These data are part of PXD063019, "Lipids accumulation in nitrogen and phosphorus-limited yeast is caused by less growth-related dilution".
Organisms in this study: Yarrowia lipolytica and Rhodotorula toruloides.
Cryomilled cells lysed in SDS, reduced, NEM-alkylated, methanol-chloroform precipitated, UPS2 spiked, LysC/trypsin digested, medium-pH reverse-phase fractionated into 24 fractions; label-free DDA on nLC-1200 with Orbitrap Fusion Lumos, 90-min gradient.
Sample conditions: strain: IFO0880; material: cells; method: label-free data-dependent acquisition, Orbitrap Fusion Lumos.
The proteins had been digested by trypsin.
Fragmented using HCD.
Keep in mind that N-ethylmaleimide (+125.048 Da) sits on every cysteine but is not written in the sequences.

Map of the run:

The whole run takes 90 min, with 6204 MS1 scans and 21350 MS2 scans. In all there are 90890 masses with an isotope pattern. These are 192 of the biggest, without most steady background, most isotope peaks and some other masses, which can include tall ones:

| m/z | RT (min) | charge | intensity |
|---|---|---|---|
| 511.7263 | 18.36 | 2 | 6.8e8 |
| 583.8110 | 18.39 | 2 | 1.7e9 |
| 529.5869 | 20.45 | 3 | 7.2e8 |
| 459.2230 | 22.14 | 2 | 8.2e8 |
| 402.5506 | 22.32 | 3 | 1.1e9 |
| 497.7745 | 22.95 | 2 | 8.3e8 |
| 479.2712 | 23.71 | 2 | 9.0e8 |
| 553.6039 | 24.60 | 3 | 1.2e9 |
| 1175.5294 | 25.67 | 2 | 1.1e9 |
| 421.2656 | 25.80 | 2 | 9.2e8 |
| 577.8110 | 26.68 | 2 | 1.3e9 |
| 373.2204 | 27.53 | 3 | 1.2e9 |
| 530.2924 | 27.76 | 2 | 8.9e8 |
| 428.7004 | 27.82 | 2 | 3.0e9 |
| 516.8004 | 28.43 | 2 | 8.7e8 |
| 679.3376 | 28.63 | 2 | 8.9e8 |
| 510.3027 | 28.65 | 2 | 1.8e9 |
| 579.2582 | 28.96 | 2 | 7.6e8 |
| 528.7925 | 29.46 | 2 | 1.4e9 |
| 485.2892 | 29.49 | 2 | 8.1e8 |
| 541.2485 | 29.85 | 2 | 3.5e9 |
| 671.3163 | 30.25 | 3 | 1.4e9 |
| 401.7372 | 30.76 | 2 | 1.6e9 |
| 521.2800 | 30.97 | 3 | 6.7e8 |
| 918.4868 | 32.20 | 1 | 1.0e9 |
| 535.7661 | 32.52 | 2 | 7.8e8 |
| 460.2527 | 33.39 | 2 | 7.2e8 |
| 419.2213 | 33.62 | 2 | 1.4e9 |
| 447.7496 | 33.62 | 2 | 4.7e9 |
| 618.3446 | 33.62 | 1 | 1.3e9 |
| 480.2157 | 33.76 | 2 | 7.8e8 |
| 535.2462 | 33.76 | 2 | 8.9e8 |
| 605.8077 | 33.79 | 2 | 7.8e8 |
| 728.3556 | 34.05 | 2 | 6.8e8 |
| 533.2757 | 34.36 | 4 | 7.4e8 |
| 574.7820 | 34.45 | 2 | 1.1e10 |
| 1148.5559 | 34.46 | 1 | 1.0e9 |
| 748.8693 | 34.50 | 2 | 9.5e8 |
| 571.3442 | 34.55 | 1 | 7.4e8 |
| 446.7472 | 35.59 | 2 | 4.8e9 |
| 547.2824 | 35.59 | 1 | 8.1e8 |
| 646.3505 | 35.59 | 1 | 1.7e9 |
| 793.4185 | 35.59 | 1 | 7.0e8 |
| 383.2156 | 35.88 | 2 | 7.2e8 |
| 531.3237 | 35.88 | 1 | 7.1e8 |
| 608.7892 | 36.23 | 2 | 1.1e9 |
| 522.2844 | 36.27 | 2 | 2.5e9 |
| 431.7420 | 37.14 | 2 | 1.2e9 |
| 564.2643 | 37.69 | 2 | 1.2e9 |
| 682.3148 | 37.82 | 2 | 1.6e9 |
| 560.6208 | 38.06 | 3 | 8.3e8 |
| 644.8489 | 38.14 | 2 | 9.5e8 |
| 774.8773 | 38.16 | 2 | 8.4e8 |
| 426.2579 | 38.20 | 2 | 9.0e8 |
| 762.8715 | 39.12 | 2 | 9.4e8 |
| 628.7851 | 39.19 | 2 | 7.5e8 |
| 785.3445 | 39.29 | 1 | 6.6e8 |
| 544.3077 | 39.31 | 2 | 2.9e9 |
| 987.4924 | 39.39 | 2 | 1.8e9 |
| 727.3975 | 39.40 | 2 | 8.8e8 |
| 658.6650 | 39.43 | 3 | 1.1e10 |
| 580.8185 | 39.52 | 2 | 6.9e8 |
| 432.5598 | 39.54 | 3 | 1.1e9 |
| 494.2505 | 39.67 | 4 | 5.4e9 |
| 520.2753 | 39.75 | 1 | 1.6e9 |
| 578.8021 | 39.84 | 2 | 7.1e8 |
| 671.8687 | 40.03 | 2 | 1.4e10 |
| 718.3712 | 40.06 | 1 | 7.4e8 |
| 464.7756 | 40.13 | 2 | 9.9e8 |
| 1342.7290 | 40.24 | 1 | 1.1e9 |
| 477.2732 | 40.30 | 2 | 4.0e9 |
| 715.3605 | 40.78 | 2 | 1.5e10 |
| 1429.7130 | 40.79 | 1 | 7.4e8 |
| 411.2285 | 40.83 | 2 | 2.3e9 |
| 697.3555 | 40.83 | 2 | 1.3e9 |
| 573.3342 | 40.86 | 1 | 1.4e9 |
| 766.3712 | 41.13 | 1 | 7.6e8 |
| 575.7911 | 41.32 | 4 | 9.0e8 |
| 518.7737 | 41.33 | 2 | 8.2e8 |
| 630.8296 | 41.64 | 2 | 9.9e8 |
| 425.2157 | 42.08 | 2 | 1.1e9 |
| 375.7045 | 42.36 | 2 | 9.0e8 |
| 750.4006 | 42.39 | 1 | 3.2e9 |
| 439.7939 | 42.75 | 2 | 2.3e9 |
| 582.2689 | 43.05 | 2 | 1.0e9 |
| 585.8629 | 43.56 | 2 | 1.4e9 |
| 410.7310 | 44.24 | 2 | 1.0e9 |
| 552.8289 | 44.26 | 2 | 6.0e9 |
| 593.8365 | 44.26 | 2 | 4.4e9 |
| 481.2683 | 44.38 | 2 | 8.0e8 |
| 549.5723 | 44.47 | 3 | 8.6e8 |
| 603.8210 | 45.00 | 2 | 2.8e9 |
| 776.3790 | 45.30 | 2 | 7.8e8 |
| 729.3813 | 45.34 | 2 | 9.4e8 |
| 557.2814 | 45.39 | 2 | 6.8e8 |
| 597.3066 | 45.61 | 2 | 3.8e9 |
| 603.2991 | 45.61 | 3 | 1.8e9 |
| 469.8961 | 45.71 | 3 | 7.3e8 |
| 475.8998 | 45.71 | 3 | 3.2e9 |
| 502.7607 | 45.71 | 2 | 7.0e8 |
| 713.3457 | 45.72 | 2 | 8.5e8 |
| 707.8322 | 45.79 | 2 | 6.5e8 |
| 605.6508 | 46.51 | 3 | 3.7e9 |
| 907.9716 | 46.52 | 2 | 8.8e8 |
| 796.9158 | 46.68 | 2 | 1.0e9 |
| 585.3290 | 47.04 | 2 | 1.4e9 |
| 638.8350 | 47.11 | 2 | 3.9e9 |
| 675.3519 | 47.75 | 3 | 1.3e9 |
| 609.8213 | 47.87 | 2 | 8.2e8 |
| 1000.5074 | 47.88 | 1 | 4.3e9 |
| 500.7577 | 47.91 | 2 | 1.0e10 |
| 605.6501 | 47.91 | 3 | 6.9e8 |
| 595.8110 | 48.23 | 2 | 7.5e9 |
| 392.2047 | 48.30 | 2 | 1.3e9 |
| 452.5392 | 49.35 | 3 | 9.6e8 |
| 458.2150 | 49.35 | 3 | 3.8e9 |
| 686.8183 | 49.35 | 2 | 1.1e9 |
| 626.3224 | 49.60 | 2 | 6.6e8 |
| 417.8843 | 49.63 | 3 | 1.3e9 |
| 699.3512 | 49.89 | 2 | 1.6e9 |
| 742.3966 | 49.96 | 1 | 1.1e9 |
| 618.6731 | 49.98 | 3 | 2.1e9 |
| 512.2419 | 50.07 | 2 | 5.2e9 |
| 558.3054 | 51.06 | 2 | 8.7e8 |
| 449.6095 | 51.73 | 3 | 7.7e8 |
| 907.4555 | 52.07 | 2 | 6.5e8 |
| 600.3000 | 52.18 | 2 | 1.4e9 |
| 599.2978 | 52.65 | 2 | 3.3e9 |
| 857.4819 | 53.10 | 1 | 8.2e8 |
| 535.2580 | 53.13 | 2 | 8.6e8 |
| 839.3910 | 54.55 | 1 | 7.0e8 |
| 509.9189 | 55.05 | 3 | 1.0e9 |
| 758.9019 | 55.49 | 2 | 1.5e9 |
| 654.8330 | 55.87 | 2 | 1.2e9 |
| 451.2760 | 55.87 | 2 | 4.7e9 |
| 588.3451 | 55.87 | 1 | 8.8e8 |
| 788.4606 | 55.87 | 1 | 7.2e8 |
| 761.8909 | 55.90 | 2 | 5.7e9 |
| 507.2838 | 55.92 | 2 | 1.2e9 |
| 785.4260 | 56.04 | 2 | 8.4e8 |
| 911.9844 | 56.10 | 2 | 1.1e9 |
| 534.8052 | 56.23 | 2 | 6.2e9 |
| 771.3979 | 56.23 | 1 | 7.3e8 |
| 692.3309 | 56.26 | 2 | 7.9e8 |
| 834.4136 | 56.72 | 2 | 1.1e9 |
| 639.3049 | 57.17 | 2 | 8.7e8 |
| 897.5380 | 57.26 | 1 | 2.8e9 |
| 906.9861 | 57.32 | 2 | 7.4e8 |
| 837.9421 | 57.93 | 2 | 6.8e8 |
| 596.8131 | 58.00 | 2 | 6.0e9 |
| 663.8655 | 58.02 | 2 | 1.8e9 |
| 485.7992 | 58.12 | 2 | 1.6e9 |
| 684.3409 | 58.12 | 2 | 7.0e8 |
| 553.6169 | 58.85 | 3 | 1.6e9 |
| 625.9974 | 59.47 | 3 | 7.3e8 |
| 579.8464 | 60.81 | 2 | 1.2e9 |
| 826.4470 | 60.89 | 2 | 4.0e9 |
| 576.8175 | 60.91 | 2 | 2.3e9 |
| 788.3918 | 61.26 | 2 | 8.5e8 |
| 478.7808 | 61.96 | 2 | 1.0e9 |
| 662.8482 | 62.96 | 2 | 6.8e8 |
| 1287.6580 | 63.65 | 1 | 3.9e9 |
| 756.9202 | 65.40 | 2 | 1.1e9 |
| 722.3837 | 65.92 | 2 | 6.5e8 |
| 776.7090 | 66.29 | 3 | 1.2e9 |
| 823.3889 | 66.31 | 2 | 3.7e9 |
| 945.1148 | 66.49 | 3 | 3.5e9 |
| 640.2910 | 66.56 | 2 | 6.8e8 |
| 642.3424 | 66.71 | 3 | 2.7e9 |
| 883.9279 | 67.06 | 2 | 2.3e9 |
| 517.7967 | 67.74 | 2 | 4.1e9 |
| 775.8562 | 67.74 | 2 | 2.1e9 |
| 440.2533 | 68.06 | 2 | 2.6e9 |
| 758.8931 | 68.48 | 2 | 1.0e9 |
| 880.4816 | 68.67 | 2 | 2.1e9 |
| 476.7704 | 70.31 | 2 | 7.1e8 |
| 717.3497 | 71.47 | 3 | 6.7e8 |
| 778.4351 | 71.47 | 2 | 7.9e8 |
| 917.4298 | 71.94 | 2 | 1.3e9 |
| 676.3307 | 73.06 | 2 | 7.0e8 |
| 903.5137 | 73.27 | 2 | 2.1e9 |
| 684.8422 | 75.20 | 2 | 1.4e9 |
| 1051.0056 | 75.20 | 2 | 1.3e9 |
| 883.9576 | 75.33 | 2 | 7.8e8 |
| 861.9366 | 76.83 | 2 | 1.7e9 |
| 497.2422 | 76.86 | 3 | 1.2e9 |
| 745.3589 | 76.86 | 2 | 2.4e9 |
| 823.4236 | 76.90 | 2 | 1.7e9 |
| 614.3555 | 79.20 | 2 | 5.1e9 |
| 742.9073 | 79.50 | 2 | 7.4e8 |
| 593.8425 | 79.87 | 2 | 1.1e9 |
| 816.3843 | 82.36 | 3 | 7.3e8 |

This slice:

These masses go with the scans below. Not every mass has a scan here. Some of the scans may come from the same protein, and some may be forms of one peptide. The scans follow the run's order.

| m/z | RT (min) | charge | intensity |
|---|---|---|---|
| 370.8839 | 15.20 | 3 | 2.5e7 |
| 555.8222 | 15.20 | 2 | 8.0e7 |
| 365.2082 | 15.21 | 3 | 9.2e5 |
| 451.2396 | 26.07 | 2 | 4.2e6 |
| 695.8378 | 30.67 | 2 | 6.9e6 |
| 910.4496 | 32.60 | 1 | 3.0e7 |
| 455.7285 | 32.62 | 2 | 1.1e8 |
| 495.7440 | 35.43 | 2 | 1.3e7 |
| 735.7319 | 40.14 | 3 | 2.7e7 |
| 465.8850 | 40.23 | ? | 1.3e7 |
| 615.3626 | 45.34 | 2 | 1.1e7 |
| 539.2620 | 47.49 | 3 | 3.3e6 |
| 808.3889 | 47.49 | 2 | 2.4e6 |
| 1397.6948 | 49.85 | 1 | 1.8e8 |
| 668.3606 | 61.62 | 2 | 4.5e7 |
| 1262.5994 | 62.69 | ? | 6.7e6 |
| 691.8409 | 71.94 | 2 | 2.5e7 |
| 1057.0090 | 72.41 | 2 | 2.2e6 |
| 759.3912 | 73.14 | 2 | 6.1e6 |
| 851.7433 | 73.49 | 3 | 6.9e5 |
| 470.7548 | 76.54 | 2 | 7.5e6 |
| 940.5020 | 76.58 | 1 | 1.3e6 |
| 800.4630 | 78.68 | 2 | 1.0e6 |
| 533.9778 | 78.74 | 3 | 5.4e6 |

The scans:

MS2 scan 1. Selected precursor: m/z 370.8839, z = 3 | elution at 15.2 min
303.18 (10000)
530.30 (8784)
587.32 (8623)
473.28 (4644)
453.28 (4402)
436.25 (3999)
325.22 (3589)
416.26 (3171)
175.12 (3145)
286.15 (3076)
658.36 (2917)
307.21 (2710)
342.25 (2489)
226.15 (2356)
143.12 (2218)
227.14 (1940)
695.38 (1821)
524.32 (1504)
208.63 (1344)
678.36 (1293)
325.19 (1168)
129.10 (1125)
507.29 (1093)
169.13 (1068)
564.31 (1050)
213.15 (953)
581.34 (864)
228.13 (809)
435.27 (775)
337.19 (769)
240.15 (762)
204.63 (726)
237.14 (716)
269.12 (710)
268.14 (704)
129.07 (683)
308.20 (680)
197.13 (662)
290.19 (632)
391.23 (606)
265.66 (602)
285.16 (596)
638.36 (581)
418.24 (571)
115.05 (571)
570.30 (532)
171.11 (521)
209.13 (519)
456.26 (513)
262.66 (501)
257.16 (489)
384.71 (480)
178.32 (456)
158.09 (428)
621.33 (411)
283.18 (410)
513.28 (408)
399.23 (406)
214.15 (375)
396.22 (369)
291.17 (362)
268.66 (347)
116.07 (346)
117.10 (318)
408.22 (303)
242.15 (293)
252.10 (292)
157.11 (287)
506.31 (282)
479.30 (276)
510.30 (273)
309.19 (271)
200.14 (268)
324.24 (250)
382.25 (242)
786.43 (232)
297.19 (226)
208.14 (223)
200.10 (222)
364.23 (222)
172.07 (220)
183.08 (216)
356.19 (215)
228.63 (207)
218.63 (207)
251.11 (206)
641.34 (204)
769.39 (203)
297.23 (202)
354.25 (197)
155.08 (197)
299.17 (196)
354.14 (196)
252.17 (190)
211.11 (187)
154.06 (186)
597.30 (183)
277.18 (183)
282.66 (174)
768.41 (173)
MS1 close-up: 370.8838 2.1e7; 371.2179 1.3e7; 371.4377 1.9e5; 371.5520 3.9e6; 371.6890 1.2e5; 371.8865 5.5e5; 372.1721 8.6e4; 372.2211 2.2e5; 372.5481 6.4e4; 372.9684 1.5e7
What each peak is: y1 +R = 175.12, y2 +Q = 303.18, y3 +L = 416.26, y3++ = 208.63, y4 +G = 473.28, y4++ = 237.14, y5 +G = 530.30, y5++ = 265.66, y6 +G = 587.32, y7 +A = 658.36, y8 +Q = 786.43, b2 +KP = 226.15, b3 +V = 325.22, b4 +Q = 453.28, b4++ = 227.14, b5 +A = 524.32, b5++ = 262.66, b6 +G = 581.34, b6++ = 291.17, b7 +G = 638.36, b8 +G = 695.38, y1-H2O = 157.11, y1-NH3 = 158.09, y2-NH3 = 286.15, y3-NH3 = 399.23, y4-NH3 = 456.26, y4-NH3++ = 228.63, y5-NH3 = 513.28, y6-NH3 = 570.30, y7-NH3 = 641.34, y8-NH3 = 769.39, b2-H2O = 208.14, b2-NH3 = 209.13, b3-H2O = 307.21, b3-NH3 = 308.20, b4-H2O = 435.27, b4-NH3 = 436.25, b4-NH3++ = 218.63, b5-H2O = 506.31, b5-NH3 = 507.29, b6-NH3 = 564.31, b6-NH3++ = 282.66, b7-NH3 = 621.33, b8-NH3 = 678.36, b9-NH3++ = 396.22, a3 = 297.23, internal-GG = 115.05, internal-AG = 129.07, internal-GL-CO = 143.12, internal-PV-CO = 169.13, internal-GL = 171.11, internal-GGG = 172.07, internal-PV = 197.13, internal-QA = 200.10, internal-VQ-CO = 200.14, internal-LQ-CO = 214.15, internal-VQ = 228.13, internal-LQ = 242.15, internal-VQA = 299.17, internal-PVQ = 325.19, internal-VQAG = 356.19
First choice: KPVQAGGGLQR
Assignment confidence: secure, 99%
Protein: Eukaryotic translation initiation factor 3 subunit D (FGENESH: predicted gene_5.16, A0A0K3CDI2)

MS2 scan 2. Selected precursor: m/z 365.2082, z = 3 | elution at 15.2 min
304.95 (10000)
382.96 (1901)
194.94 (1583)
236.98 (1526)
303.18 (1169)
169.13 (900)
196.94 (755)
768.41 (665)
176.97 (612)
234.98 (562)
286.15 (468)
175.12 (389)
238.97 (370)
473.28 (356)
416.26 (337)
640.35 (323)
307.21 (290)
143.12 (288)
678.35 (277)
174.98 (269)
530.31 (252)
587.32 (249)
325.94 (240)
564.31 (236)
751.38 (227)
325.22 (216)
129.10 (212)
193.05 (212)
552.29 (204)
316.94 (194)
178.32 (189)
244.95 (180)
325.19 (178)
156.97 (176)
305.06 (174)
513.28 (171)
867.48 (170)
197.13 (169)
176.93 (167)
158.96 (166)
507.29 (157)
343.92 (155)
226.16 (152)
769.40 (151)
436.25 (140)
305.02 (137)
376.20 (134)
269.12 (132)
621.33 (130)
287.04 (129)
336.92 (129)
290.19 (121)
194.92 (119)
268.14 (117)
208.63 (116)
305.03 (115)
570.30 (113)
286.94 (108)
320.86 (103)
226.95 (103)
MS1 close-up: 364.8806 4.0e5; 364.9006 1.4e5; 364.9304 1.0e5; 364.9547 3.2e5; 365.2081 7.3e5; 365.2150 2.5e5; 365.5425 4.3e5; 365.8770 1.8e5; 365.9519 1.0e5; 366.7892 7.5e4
Against scan 1, this peptide measures about 17.03 Da lighter. Recurring here: that scan's b3, y1, y2, y3, y3++, y4, y5 and y6. Shifted by that mass: scan 1's b4 to 436.25, b5 to 507.29, b6 to 564.31, b7 to 621.33, b8 to 678.35.
What each peak is: y1 +R = 175.12, y2 +Q = 303.18, y3 +L = 416.26, y3++ = 208.63, y4 +G = 473.28, y5 +G = 530.31, y6 +G = 587.32, y8 +Q[-17.0265]A = 769.40, b2 +KP = 226.16, b3 +V = 325.22, b4 +Q[-17.0265] = 436.25, b5 +A = 507.29, b6 +G = 564.31, b7 +G = 621.33, b8 +G = 678.35, y2-NH3 = 286.15, y6-NH3 = 570.30, b3-H2O = 307.21
First choice: KPVQ[-17.0265]AGGGLQR
Assignment confidence: favoured, 75%
Protein: Eukaryotic translation initiation factor 3 subunit D (FGENESH: predicted gene_5.16, A0A0K3CDI2), if the peptide is right

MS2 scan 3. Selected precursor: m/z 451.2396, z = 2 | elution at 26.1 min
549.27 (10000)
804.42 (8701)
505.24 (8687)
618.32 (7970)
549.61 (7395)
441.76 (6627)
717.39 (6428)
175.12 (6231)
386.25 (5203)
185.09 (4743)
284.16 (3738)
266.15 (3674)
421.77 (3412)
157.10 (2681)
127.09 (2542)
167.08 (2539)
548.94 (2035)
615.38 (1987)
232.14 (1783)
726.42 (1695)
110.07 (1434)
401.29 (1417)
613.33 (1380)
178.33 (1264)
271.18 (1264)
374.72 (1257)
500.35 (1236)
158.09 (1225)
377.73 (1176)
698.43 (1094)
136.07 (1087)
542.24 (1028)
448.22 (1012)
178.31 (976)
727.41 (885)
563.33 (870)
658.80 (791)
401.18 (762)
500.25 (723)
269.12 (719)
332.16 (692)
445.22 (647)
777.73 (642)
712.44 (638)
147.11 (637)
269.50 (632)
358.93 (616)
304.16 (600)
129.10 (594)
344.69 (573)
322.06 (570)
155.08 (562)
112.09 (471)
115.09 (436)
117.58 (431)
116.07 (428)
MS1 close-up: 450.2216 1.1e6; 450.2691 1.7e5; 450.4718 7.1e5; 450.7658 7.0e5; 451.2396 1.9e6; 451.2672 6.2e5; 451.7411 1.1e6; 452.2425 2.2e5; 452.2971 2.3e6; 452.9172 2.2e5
What each peak is: y1 +R = 175.12, y2 +G = 232.14, y4 +SE = 448.22, y5 +G = 505.24, y6 +L = 618.32, y7 +V = 717.39, y8 +S = 804.42, b2 +PS = 185.09, b3 +V = 284.16, y1-NH3 = 158.09, b2-H2O = 167.08, b3-H2O = 266.15, a2 = 157.10, immonium R-NH3 = 112.09
First choice: PSVLGSEGR
Assignment confidence: secure, 99%
Protein: BY PROTMAP: gi|472586370|gb|EMS23898.1| transcription factor TFIIIC complex subunit Tfc6 [Rhodosporidium toruloides NP11] gi|647397542|emb|CDR40640.1| RHTO0S05e05732g1_1 [Rhodosporidium toruloides] (FGENESH: predicted gene_12.94, A0A0K3CM79)

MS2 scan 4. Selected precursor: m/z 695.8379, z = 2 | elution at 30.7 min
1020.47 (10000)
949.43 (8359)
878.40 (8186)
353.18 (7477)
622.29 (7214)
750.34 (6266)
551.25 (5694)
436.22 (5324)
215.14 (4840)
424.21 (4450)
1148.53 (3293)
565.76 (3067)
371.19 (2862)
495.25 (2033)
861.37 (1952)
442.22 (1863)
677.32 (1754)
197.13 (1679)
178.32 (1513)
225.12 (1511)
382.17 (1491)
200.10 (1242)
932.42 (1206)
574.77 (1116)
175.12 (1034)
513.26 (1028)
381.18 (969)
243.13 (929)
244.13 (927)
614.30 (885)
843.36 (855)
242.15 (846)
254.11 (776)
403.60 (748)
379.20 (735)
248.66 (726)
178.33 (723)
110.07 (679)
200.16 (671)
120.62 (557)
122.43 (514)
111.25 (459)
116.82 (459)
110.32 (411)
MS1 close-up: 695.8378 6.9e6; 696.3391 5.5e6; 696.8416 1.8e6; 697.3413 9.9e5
What each peak is: y1 +R = 175.12, y3 +GF = 379.20, y4 +G = 436.22, y5 +N[+0.9840] = 551.25, y6 +A = 622.29, y7 +Q = 750.34, y8 +Q = 878.40, y9 +A = 949.43, y10 +A = 1020.47, y11 +Q = 1148.53, y11++ = 574.77, b2 +EI = 243.13, b3 +Q = 371.19, b4 +A = 442.22, b5 +A = 513.26, y8-NH3 = 861.37, y9-NH3 = 932.42, b2-H2O = 225.12, b3-H2O = 353.18, b4-H2O = 424.21, b5-H2O = 495.25, a2 = 215.14, internal-QA = 200.10, internal-IQ = 242.15
First choice: EIQAAQQAN[+0.9840]GGFR
Assignment confidence: secure, 99%
Protein: TBP-associated factor 12 (FGENESH: predicted gene_11.317, A0A0K3CNB7)

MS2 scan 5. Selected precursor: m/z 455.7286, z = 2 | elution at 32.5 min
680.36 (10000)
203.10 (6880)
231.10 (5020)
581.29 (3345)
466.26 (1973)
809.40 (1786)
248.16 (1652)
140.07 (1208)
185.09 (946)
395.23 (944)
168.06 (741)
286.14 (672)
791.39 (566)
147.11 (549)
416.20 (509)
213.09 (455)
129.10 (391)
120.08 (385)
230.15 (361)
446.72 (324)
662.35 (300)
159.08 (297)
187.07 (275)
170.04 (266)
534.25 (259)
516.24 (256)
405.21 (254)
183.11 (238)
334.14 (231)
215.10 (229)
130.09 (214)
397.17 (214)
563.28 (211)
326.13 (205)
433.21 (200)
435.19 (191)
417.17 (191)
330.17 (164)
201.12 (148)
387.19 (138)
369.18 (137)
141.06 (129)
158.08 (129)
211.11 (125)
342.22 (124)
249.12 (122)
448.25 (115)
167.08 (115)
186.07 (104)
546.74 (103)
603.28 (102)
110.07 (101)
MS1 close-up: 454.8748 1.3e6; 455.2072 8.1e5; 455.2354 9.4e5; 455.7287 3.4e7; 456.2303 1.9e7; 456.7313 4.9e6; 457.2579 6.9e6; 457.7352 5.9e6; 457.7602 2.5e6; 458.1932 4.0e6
What each peak is: y1 +K = 147.11, y2 +T = 248.16, y3 +F = 395.23, y4 +A = 466.26, y5 +D = 581.29, y6 +V = 680.36, y7 +E = 809.40, b2 +TE = 231.10, b3 +V = 330.17, y1-H2O = 129.10, y1-NH3 = 130.09, y2-H2O = 230.15, y4-H2O = 448.25, y5-H2O = 563.28, y6-H2O = 662.35, y7-H2O = 791.39, b2-H2O = 213.09, a2 = 203.10, precursor-H2O++ = 446.72, internal-DA-CO = 159.08, internal-DA = 187.07, internal-VD = 215.10, internal-FT = 249.12, internal-VDA = 286.14, internal-DAF = 334.14, internal-VDAF = 433.21, internal-DAFT = 435.19, immonium F = 120.08
First choice: TEVDAFTK
Assignment confidence: secure, 99%
Protein: Eukaryotic translation initiation factor 3 subunit D (FGENESH: predicted gene_5.16, A0A0K3CDI2)

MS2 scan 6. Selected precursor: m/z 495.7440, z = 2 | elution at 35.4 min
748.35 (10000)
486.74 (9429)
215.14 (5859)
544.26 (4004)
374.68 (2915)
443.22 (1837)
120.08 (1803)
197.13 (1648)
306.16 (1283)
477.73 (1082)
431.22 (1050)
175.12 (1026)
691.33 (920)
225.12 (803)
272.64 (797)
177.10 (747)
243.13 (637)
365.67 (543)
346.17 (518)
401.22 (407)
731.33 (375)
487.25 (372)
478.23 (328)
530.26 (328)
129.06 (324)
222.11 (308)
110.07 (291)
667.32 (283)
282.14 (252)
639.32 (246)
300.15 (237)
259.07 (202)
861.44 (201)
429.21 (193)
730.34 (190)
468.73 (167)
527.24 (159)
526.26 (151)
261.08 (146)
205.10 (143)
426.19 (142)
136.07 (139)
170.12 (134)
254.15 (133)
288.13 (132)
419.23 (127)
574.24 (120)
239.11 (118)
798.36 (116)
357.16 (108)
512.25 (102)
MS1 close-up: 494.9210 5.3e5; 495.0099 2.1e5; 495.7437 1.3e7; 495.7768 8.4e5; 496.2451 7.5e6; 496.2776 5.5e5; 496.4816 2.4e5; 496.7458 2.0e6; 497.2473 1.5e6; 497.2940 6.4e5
What each peak is: y1 +R = 175.12, y2 +M = 306.16, y3 +H = 443.22, y4 +T = 544.26, y4++ = 272.64, y5 +F = 691.33, y5++ = 346.17, y6 +G = 748.35, y6++ = 374.68, y7 +I = 861.44, y7++ = 431.22, b2 +EI = 243.13, b3 +G = 300.15, y3-NH3 = 426.19, y4-H2O = 526.26, y4-NH3 = 527.24, y6-H2O = 730.34, y6-NH3 = 731.33, y6-H2O++ = 365.67, b2-H2O = 225.12, b3-H2O = 282.14, b4-H2O = 429.21, b5-H2O = 530.26, b6-H2O = 667.32, b7-H2O = 798.36, a2 = 215.14, precursor-H2O++ = 486.74, internal-GF-CO = 177.10, internal-GF = 205.10, internal-TH = 239.11, internal-IGFT = 419.23, immonium H = 110.07, immonium F = 120.08
First choice: EIGFTHMR
Assignment confidence: secure, 99%
Protein: Replication factor C subunit 4 (RHTO0S_08e02564g, A0A061B0W2)

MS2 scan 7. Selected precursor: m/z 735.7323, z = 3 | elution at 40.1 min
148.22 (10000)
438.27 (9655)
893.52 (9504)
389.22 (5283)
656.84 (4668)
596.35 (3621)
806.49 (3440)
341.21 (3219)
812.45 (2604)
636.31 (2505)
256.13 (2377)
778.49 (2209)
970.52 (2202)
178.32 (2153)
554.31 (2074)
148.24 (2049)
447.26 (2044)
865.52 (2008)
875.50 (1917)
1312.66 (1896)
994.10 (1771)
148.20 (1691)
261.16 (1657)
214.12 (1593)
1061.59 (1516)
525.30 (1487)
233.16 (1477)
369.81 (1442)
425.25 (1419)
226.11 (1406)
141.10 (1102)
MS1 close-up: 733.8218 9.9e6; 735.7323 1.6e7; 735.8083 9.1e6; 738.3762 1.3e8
What each peak is: y3 +PPK = 341.21, y4 +P = 438.27, y5 +S = 525.30, y8 +SVT = 812.45, y10 +SA = 970.52, y14 = 1312.66, y14++ = 656.84, b6 = 596.35, b8 +PI = 806.49, b9 +S = 893.52, b9++ = 447.26, b11 +PA = 1061.59, b9-H2O = 875.50, a8 = 778.49, a9 = 865.52, internal-SPA = 256.13
First choice: AARPVTPISPASSSASVTSPPPK
Assignment confidence: probable, 90%
Protein: Secretory pathway protein Sec39-domain containing protein (AAT19DRAFT_12344, A0A2T0AG03)

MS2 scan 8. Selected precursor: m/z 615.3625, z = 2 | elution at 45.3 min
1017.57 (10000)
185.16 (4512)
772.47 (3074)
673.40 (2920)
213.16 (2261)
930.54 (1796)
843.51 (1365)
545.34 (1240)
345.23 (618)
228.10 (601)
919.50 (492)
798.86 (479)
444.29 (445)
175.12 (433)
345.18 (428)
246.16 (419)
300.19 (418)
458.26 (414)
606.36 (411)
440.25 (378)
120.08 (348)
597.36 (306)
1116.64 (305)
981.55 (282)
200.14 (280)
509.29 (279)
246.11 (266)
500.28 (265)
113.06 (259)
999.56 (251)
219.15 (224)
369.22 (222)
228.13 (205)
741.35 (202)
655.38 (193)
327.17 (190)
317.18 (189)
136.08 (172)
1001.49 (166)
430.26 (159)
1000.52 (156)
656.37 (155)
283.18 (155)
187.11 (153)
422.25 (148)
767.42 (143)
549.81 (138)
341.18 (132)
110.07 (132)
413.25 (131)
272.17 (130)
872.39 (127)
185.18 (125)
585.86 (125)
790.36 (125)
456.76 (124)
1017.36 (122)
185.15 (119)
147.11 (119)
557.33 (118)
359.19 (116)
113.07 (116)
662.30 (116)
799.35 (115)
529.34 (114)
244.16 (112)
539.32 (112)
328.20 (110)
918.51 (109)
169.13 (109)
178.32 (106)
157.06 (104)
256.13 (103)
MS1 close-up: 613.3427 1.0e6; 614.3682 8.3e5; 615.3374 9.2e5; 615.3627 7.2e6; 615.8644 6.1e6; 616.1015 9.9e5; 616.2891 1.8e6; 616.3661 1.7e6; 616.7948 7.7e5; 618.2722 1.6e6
What each peak is: y1 +R = 175.12, y2 +A = 246.16, y3 +V = 345.23, y4 +V = 444.29, y5 +T = 545.34, y6 +Q = 673.40, y7 +V = 772.47, y8 +A = 843.51, y9 +S = 930.54, y10 +S = 1017.57, y10++ = 509.29, y11 +V = 1116.64, b2 +LV = 213.16, b3 +S = 300.19, b5 +SA = 458.26, b6 +V = 557.33, y3-NH3 = 328.20, y6-NH3 = 656.37, y9-H2O++ = 456.76, y10-H2O = 999.56, y10-H2O++ = 500.28, y11-H2O++ = 549.81, b4-H2O = 369.22, b5-H2O = 440.25, b6-H2O = 539.32, a2 = 185.16, a5 = 430.26, a6 = 529.34, precursor-H2O++ = 606.36, internal-VS = 187.11, internal-VQ-CO = 200.14, internal-SSA-H2O = 228.10, internal-VQ = 228.13, internal-SSA = 246.11, internal-VSSA = 345.18
First choice: LVSSAVQTVVAR
Assignment confidence: secure, 99%
Protein: FGENESH: predicted gene_12.1 protein (FGENESH: predicted gene_12.1, A0A0K3CND5)

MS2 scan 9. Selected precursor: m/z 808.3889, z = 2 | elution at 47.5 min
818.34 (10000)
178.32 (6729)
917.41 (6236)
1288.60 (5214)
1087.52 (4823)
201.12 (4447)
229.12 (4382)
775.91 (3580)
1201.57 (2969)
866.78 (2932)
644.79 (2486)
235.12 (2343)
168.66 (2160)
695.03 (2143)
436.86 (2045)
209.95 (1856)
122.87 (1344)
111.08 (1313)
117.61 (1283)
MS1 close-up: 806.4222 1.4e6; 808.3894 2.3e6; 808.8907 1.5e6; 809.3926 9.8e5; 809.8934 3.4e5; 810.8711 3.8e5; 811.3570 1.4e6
What each peak is: y8 = 818.34, y9 +V = 917.41, y12 +NGL = 1201.57, y13 +S = 1288.60, y13++ = 644.79, b2 +DL = 229.12, b11 = 1087.52, a2 = 201.12
First choice: DLVSNGLVSSDGMHGK
Assignment confidence: probable, 90%
Protein: BY PROTMAP: gi|472582650|gb|EMS20328.1| glycoside hydrolase family 18 protein [Rhodosporidium toruloides NP11] gi|647399029|emb|CDR43393.1| RHTO0S08e01332g1_1 [Rhodosporidium toruloides] (FGENESH: predicted gene_5.310, A0A0K3CAX9)

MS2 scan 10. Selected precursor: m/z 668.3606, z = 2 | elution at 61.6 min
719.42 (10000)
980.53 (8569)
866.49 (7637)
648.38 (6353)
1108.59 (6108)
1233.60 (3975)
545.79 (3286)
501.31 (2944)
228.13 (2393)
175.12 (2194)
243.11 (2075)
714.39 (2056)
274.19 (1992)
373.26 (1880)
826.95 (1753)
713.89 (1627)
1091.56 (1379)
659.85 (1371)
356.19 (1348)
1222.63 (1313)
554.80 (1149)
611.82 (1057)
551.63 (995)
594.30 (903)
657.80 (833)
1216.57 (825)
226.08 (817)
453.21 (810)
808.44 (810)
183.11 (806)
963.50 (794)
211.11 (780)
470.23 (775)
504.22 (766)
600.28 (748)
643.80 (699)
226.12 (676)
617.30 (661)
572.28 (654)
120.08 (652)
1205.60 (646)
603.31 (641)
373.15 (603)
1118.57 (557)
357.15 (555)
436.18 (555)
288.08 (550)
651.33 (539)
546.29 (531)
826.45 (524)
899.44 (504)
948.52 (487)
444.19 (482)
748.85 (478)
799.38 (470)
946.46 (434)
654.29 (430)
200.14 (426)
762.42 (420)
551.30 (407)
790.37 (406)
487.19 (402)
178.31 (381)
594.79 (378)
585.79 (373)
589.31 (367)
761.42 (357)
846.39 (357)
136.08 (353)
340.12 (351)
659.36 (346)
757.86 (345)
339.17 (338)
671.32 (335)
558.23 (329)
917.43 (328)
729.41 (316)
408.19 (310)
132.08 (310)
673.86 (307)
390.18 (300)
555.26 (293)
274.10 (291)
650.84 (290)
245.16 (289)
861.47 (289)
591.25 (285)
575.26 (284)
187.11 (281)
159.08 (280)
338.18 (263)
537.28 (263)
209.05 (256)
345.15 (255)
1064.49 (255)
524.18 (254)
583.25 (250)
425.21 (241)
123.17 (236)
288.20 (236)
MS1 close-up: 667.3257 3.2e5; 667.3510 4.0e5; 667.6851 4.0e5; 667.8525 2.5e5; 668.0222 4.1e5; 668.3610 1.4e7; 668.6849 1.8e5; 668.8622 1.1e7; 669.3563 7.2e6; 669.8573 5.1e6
What each peak is: y1 +R = 175.12, y2 +V = 274.19, y3 +V = 373.26, y4 +Q = 501.31, y5 +F = 648.38, y6 +A = 719.42, y7 +F = 866.49, y8 +N = 980.53, y9 +Q = 1108.59, y9++ = 554.80, y10 +N = 1222.63, y10++ = 611.82, b2 +IN = 228.13, b3 +Q = 356.19, b4 +N = 470.23, b5 +F = 617.30, y8-NH3 = 963.50, y9-NH3 = 1091.56, y9-NH3++ = 546.29, y10-NH3 = 1205.60, y10-NH3++ = 603.31, b2-NH3 = 211.11, b3-H2O = 338.18, b3-NH3 = 339.17, b4-NH3 = 453.21, b5-NH3 = 600.28, b6-NH3 = 671.32, a2 = 200.14, precursor-H2O++ = 659.36, precursor-NH3++ = 659.85, internal-NQ = 243.11, internal-NQN = 357.15, internal-QNF = 390.18, internal-NQNF = 504.22, immonium F = 120.08
First choice: INQNFAFQVVR
Assignment confidence: secure, 99%
Protein: Eukaryotic translation initiation factor 3 subunit D (FGENESH: predicted gene_5.16, A0A0K3CDI2)

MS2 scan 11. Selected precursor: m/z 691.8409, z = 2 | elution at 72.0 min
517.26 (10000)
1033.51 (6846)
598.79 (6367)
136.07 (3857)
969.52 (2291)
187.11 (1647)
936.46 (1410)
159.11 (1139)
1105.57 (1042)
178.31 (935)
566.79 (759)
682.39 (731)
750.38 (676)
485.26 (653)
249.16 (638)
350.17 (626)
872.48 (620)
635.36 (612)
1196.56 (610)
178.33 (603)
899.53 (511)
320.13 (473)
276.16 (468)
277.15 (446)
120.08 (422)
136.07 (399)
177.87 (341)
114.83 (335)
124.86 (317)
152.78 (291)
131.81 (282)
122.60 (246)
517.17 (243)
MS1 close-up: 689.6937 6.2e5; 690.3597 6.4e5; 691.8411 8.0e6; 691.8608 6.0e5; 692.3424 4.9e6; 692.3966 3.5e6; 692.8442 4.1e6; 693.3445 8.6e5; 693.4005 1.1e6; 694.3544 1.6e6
What each peak is: y2 +TR = 276.16, y5 +M[+15.9949]VL = 635.36, y6 +D = 750.38, y7 +W = 936.46, y8 +P = 1033.51, y8++ = 517.26, y9 +Y = 1196.56, y9++ = 598.79, b2 +SV = 187.11, b3 +Y = 350.17, y8-CH4SO = 969.52, y8-CH4SO++ = 485.26, y9-CH4SO++ = 566.79, a2 = 159.11, immonium Y = 136.07
First choice: SVYPWDM[+15.9949]VLTR
Assignment confidence: secure, 99%
Protein: Eukaryotic translation initiation factor 3 subunit D (FGENESH: predicted gene_5.16, A0A0K3CDI2)

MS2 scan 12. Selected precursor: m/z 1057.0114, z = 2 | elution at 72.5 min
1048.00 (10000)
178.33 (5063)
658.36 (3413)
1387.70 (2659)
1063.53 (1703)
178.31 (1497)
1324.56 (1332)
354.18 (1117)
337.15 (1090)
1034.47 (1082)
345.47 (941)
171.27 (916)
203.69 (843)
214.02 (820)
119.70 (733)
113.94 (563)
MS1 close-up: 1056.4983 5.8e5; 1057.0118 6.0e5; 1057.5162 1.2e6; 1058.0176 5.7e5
What each peak is: y5 = 658.36, y8 +YEL = 1063.53, y11 +PVQ = 1387.70, b3 +QPQ = 354.18, b3-NH3 = 337.15, b11-H2O = 1324.56, precursor-H2O++ = 1048.00
First choice: QPQQDEPVQYELPWVEK
Assignment confidence: probable, 90%
Protein: Replication factor C subunit 4 (RHTO0S_08e02564g, A0A061B0W2)

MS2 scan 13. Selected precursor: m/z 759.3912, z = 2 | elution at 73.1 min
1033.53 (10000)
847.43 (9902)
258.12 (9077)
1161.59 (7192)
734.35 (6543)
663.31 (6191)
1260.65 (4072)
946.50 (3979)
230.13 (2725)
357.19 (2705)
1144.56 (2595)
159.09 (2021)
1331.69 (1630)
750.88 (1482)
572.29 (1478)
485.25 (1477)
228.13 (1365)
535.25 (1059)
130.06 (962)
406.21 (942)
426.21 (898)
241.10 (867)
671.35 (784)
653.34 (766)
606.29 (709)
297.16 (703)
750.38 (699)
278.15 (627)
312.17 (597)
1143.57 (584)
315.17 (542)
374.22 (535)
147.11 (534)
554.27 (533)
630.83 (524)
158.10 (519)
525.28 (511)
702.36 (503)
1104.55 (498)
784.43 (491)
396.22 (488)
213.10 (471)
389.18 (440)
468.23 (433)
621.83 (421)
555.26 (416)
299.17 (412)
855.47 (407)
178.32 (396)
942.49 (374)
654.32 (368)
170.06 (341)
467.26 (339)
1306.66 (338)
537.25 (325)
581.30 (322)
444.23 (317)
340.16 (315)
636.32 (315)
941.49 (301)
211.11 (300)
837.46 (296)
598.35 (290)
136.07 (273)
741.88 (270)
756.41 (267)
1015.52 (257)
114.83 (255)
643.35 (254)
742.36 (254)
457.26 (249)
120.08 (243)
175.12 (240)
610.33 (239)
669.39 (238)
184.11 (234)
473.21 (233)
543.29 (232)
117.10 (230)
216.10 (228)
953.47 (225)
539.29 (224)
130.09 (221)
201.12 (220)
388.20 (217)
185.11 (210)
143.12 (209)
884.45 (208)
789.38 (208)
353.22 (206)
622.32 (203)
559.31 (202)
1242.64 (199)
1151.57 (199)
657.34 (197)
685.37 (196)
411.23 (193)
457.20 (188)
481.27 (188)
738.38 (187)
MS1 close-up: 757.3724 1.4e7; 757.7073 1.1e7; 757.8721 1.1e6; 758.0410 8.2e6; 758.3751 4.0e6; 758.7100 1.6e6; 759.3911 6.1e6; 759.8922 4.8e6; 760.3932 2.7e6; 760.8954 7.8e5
What each peak is: y1 +K = 147.11, y2 +M = 278.15, y3 +Q = 406.21, y4 +E = 535.25, y5 +A = 606.29, y6 +G = 663.31, y7 +A = 734.35, y8 +L = 847.43, y9 +V = 946.50, y10 +S = 1033.53, y11 +Q = 1161.59, y11++ = 581.30, y12 +V = 1260.65, y12++ = 630.83, y13 +A = 1331.69, b2 +WA = 258.12, b3 +V = 357.19, b4 +Q = 485.25, b5 +S = 572.29, b6 +V = 671.35, b7 +L = 784.43, b8 +A = 855.47, y1-NH3 = 130.09, y3-NH3 = 389.18, y10-H2O = 1015.52, y11-H2O = 1143.57, y11-NH3 = 1144.56, y12-H2O = 1242.64, y12-H2O++ = 621.83, y12-NH3++ = 622.32, b4-NH3 = 468.23, b5-H2O = 554.27, b5-NH3 = 555.26, b6-H2O = 653.34, b6-NH3 = 654.32, b8-H2O = 837.46, a2 = 230.13, a6 = 643.35, precursor-H2O++ = 750.38, precursor-NH3++ = 750.88, internal-QS = 216.10, internal-VQ = 228.13, internal-VQS-H2O = 297.16, internal-AVQ = 299.17, internal-VQS = 315.17, immonium W = 159.09
First choice: WAVQSVLAGAEQMK
Assignment confidence: secure, 99%
Protein: Eukaryotic translation initiation factor 3 subunit D (FGENESH: predicted gene_5.16, A0A0K3CDI2)

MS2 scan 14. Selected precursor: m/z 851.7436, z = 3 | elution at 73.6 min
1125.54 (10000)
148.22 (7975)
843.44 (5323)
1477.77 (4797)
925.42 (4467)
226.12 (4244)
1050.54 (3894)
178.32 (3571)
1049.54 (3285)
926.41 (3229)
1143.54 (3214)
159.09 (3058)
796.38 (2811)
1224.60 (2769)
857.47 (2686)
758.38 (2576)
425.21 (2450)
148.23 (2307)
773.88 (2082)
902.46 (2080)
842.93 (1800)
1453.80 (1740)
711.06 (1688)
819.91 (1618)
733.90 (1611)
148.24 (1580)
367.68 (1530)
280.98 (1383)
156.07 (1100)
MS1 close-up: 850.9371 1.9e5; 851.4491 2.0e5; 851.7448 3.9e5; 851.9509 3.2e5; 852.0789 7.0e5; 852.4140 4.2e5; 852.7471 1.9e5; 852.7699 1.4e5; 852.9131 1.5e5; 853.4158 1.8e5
What each peak is: y3 +YSR = 425.21, y6 +EIE = 796.38, y7 +E = 925.42, y9 +SL = 1125.54, y10 +V = 1224.60, b7 = 758.38, b11 = 1143.54, immonium W = 159.09
First choice: TRDASVQVGNDWVSLEEIEYSR
Assignment confidence: probable, 90%
Protein: Eukaryotic translation initiation factor 3 subunit D (FGENESH: predicted gene_5.16, A0A0K3CDI2)

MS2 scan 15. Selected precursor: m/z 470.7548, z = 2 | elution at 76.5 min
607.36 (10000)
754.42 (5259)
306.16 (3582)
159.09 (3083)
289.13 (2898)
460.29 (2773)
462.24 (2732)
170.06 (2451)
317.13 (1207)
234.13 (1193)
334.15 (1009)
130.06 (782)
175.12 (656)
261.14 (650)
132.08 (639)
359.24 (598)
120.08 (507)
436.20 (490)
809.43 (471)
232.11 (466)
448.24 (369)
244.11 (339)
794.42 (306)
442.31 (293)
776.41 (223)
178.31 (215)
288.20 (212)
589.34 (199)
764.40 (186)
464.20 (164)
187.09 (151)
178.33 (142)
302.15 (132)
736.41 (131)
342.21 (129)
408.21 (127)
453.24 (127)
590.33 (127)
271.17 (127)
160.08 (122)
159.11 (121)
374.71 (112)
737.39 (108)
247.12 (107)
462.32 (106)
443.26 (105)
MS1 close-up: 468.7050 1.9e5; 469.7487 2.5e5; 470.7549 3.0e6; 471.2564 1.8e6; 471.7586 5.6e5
What each peak is: y1 +R = 175.12, y2 +L = 288.20, y3 +A = 359.24, y4 +T = 460.29, y5 +F = 607.36, y6 +F = 754.42, b2 +WF = 334.15, y2-NH3 = 271.17, y3-NH3 = 342.21, y4-NH3 = 443.26, y5-H2O = 589.34, y5-NH3 = 590.33, y6-H2O = 736.41, y6-NH3 = 737.39, a2 = 306.16, precursor-NH3++ = 462.24, immonium F = 120.08, immonium W = 159.09
First choice: WFFTALR
Assignment confidence: secure, 99%
Protein: 60S ribosomal protein L27 (Rt10032_c04g2006, A0A511KC98)

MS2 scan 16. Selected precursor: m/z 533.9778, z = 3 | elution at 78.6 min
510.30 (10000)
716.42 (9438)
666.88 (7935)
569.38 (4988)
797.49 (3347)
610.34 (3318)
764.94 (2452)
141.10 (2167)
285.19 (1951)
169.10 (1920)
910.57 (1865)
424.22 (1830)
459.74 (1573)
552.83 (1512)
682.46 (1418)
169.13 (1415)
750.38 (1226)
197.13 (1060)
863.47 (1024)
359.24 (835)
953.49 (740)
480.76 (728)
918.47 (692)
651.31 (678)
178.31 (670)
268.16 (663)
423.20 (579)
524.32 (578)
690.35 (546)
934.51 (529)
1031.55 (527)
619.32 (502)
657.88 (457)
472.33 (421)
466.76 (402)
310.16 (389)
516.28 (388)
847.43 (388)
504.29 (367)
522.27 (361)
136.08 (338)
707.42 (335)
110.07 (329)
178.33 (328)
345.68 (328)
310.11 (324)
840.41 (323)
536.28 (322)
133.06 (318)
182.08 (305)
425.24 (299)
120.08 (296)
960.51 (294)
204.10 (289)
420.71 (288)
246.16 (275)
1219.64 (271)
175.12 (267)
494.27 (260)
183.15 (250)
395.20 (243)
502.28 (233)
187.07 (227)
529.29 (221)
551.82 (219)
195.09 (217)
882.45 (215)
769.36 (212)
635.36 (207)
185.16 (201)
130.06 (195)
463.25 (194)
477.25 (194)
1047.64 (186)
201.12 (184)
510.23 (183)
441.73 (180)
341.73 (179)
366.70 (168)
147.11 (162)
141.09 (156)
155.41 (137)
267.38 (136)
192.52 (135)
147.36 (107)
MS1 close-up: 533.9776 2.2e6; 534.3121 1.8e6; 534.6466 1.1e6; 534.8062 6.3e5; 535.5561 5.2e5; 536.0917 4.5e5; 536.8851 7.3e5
What each peak is: y1 +R = 175.12, y2 +A = 246.16, y3 +L = 359.24, y4 +I = 472.33, y5 +P = 569.38, y5++ = 285.19, y6 +L = 682.46, y6++ = 341.73, y7 +D = 797.49, y8 +I = 910.57, y9++ +H = 524.32, y10++ +G = 552.83, y11++ +D = 610.34, y12++ +I = 666.88, y13++ +V = 716.42, y14++ +P = 764.94, y14+++ = 510.30, b2 +AP = 169.10, b3 +V = 268.16, b7 = 690.35, b7++ = 345.68, b9 +ID = 918.47, b9++ = 459.74, b10 +L = 1031.55, b10++ = 516.28, y12-H2O++ = 657.88, y13-H2O++ = 707.42, a2 = 141.10, internal-PV-CO = 169.13, internal-GH = 195.09, internal-PV = 197.13, internal-DGH = 310.11, internal-IDGH = 423.20, internal-PVID = 425.24, internal-PVIDGH = 619.32, immonium H = 110.07
First choice: APVIDGHIDLPILAR
Assignment confidence: secure, 99%
Protein: Dipeptidase (RHTO0S_01e13234g, A0A061AMW1)

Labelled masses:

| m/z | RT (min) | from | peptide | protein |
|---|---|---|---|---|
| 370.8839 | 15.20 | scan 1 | KPVQAGGGLQR | Eukaryotic translation initiation factor 3 subunit D (A0A0K3CDI2) |
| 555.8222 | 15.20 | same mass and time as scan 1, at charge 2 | KPVQAGGGLQR | Eukaryotic translation initiation factor 3 subunit D (A0A0K3CDI2) |
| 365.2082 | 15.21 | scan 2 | KPVQ[-17.0265]AGGGLQR (uncertain) | Eukaryotic translation initiation factor 3 subunit D (A0A0K3CDI2), if the peptide is right |
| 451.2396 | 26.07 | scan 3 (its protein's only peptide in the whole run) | PSVLGSEGR | BY PROTMAP: gi|472586370|gb|EMS23898.1| transcription factor TFIIIC complex subunit Tfc6 [Rhodosporidium toruloides NP11] gi|647397542|emb|CDR40640.1| RHTO0S05e05732g1_1 [Rhodosporidium toruloides] (A0A0K3CM79) (rests on one peptide) |
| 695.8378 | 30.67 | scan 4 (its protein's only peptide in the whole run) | EIQAAQQAN[+0.9840]GGFR | TBP-associated factor 12 (A0A0K3CNB7) (rests on one peptide) |
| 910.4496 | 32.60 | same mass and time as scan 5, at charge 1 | TEVDAFTK | Eukaryotic translation initiation factor 3 subunit D (A0A0K3CDI2) |
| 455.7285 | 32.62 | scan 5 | TEVDAFTK | Eukaryotic translation initiation factor 3 subunit D (A0A0K3CDI2) |
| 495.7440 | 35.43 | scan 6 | EIGFTHMR | Replication factor C subunit 4 (A0A061B0W2) |
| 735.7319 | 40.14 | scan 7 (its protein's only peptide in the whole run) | AARPVTPISPASSSASVTSPPPK | Secretory pathway protein Sec39-domain containing protein (A0A2T0AG03) (rests on one peptide) |
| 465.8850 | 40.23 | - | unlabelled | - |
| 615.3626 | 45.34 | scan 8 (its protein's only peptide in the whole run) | LVSSAVQTVVAR | FGENESH: predicted gene_12.1 protein (A0A0K3CND5) (rests on one peptide) |
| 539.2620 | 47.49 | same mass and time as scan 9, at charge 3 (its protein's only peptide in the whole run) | DLVSNGLVSSDGMHGK | BY PROTMAP: gi|472582650|gb|EMS20328.1| glycoside hydrolase family 18 protein [Rhodosporidium toruloides NP11] gi|647399029|emb|CDR43393.1| RHTO0S08e01332g1_1 [Rhodosporidium toruloides] (A0A0K3CAX9) (rests on one peptide) |
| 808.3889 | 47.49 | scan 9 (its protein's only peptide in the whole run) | DLVSNGLVSSDGMHGK | BY PROTMAP: gi|472582650|gb|EMS20328.1| glycoside hydrolase family 18 protein [Rhodosporidium toruloides NP11] gi|647399029|emb|CDR43393.1| RHTO0S08e01332g1_1 [Rhodosporidium toruloides] (A0A0K3CAX9) (rests on one peptide) |
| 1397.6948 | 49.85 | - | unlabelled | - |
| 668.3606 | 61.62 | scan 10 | INQNFAFQVVR | Eukaryotic translation initiation factor 3 subunit D (A0A0K3CDI2) |
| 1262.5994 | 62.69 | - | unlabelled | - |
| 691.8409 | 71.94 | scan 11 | SVYPWDM[+15.9949]VLTR | Eukaryotic translation initiation factor 3 subunit D (A0A0K3CDI2) |
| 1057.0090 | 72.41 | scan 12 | QPQQDEPVQYELPWVEK | Replication factor C subunit 4 (A0A061B0W2) |
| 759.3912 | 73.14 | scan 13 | WAVQSVLAGAEQMK | Eukaryotic translation initiation factor 3 subunit D (A0A0K3CDI2) |
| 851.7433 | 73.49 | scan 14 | TRDASVQVGNDWVSLEEIEYSR | Eukaryotic translation initiation factor 3 subunit D (A0A0K3CDI2) |
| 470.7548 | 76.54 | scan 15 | WFFTALR | 60S ribosomal protein L27 (A0A511KC98) |
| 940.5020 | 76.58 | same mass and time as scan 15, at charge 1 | WFFTALR | 60S ribosomal protein L27 (A0A511KC98) |
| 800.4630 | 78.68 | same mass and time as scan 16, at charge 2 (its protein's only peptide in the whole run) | APVIDGHIDLPILAR | Dipeptidase (A0A061AMW1) (rests on one peptide) |
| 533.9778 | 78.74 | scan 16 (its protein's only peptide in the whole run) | APVIDGHIDLPILAR | Dipeptidase (A0A061AMW1) (rests on one peptide) |

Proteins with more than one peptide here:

- Scans 1, 5, 10, 11, 13 and 14: 6 peptides of Eukaryotic translation initiation factor 3 subunit D (FGENESH: predicted gene_5.16, A0A0K3CDI2). These scans cover residues 116-126, 200-221, 306-316, 365-375, 426-433 and 490-503 of its 605 residues. Scan 2 may belong here too.
- Scans 6 and 12: 2 peptides of Replication factor C subunit 4 (RHTO0S_08e02564g, A0A061B0W2). These scans cover residues 18-34 and 314-321 of its 359 residues.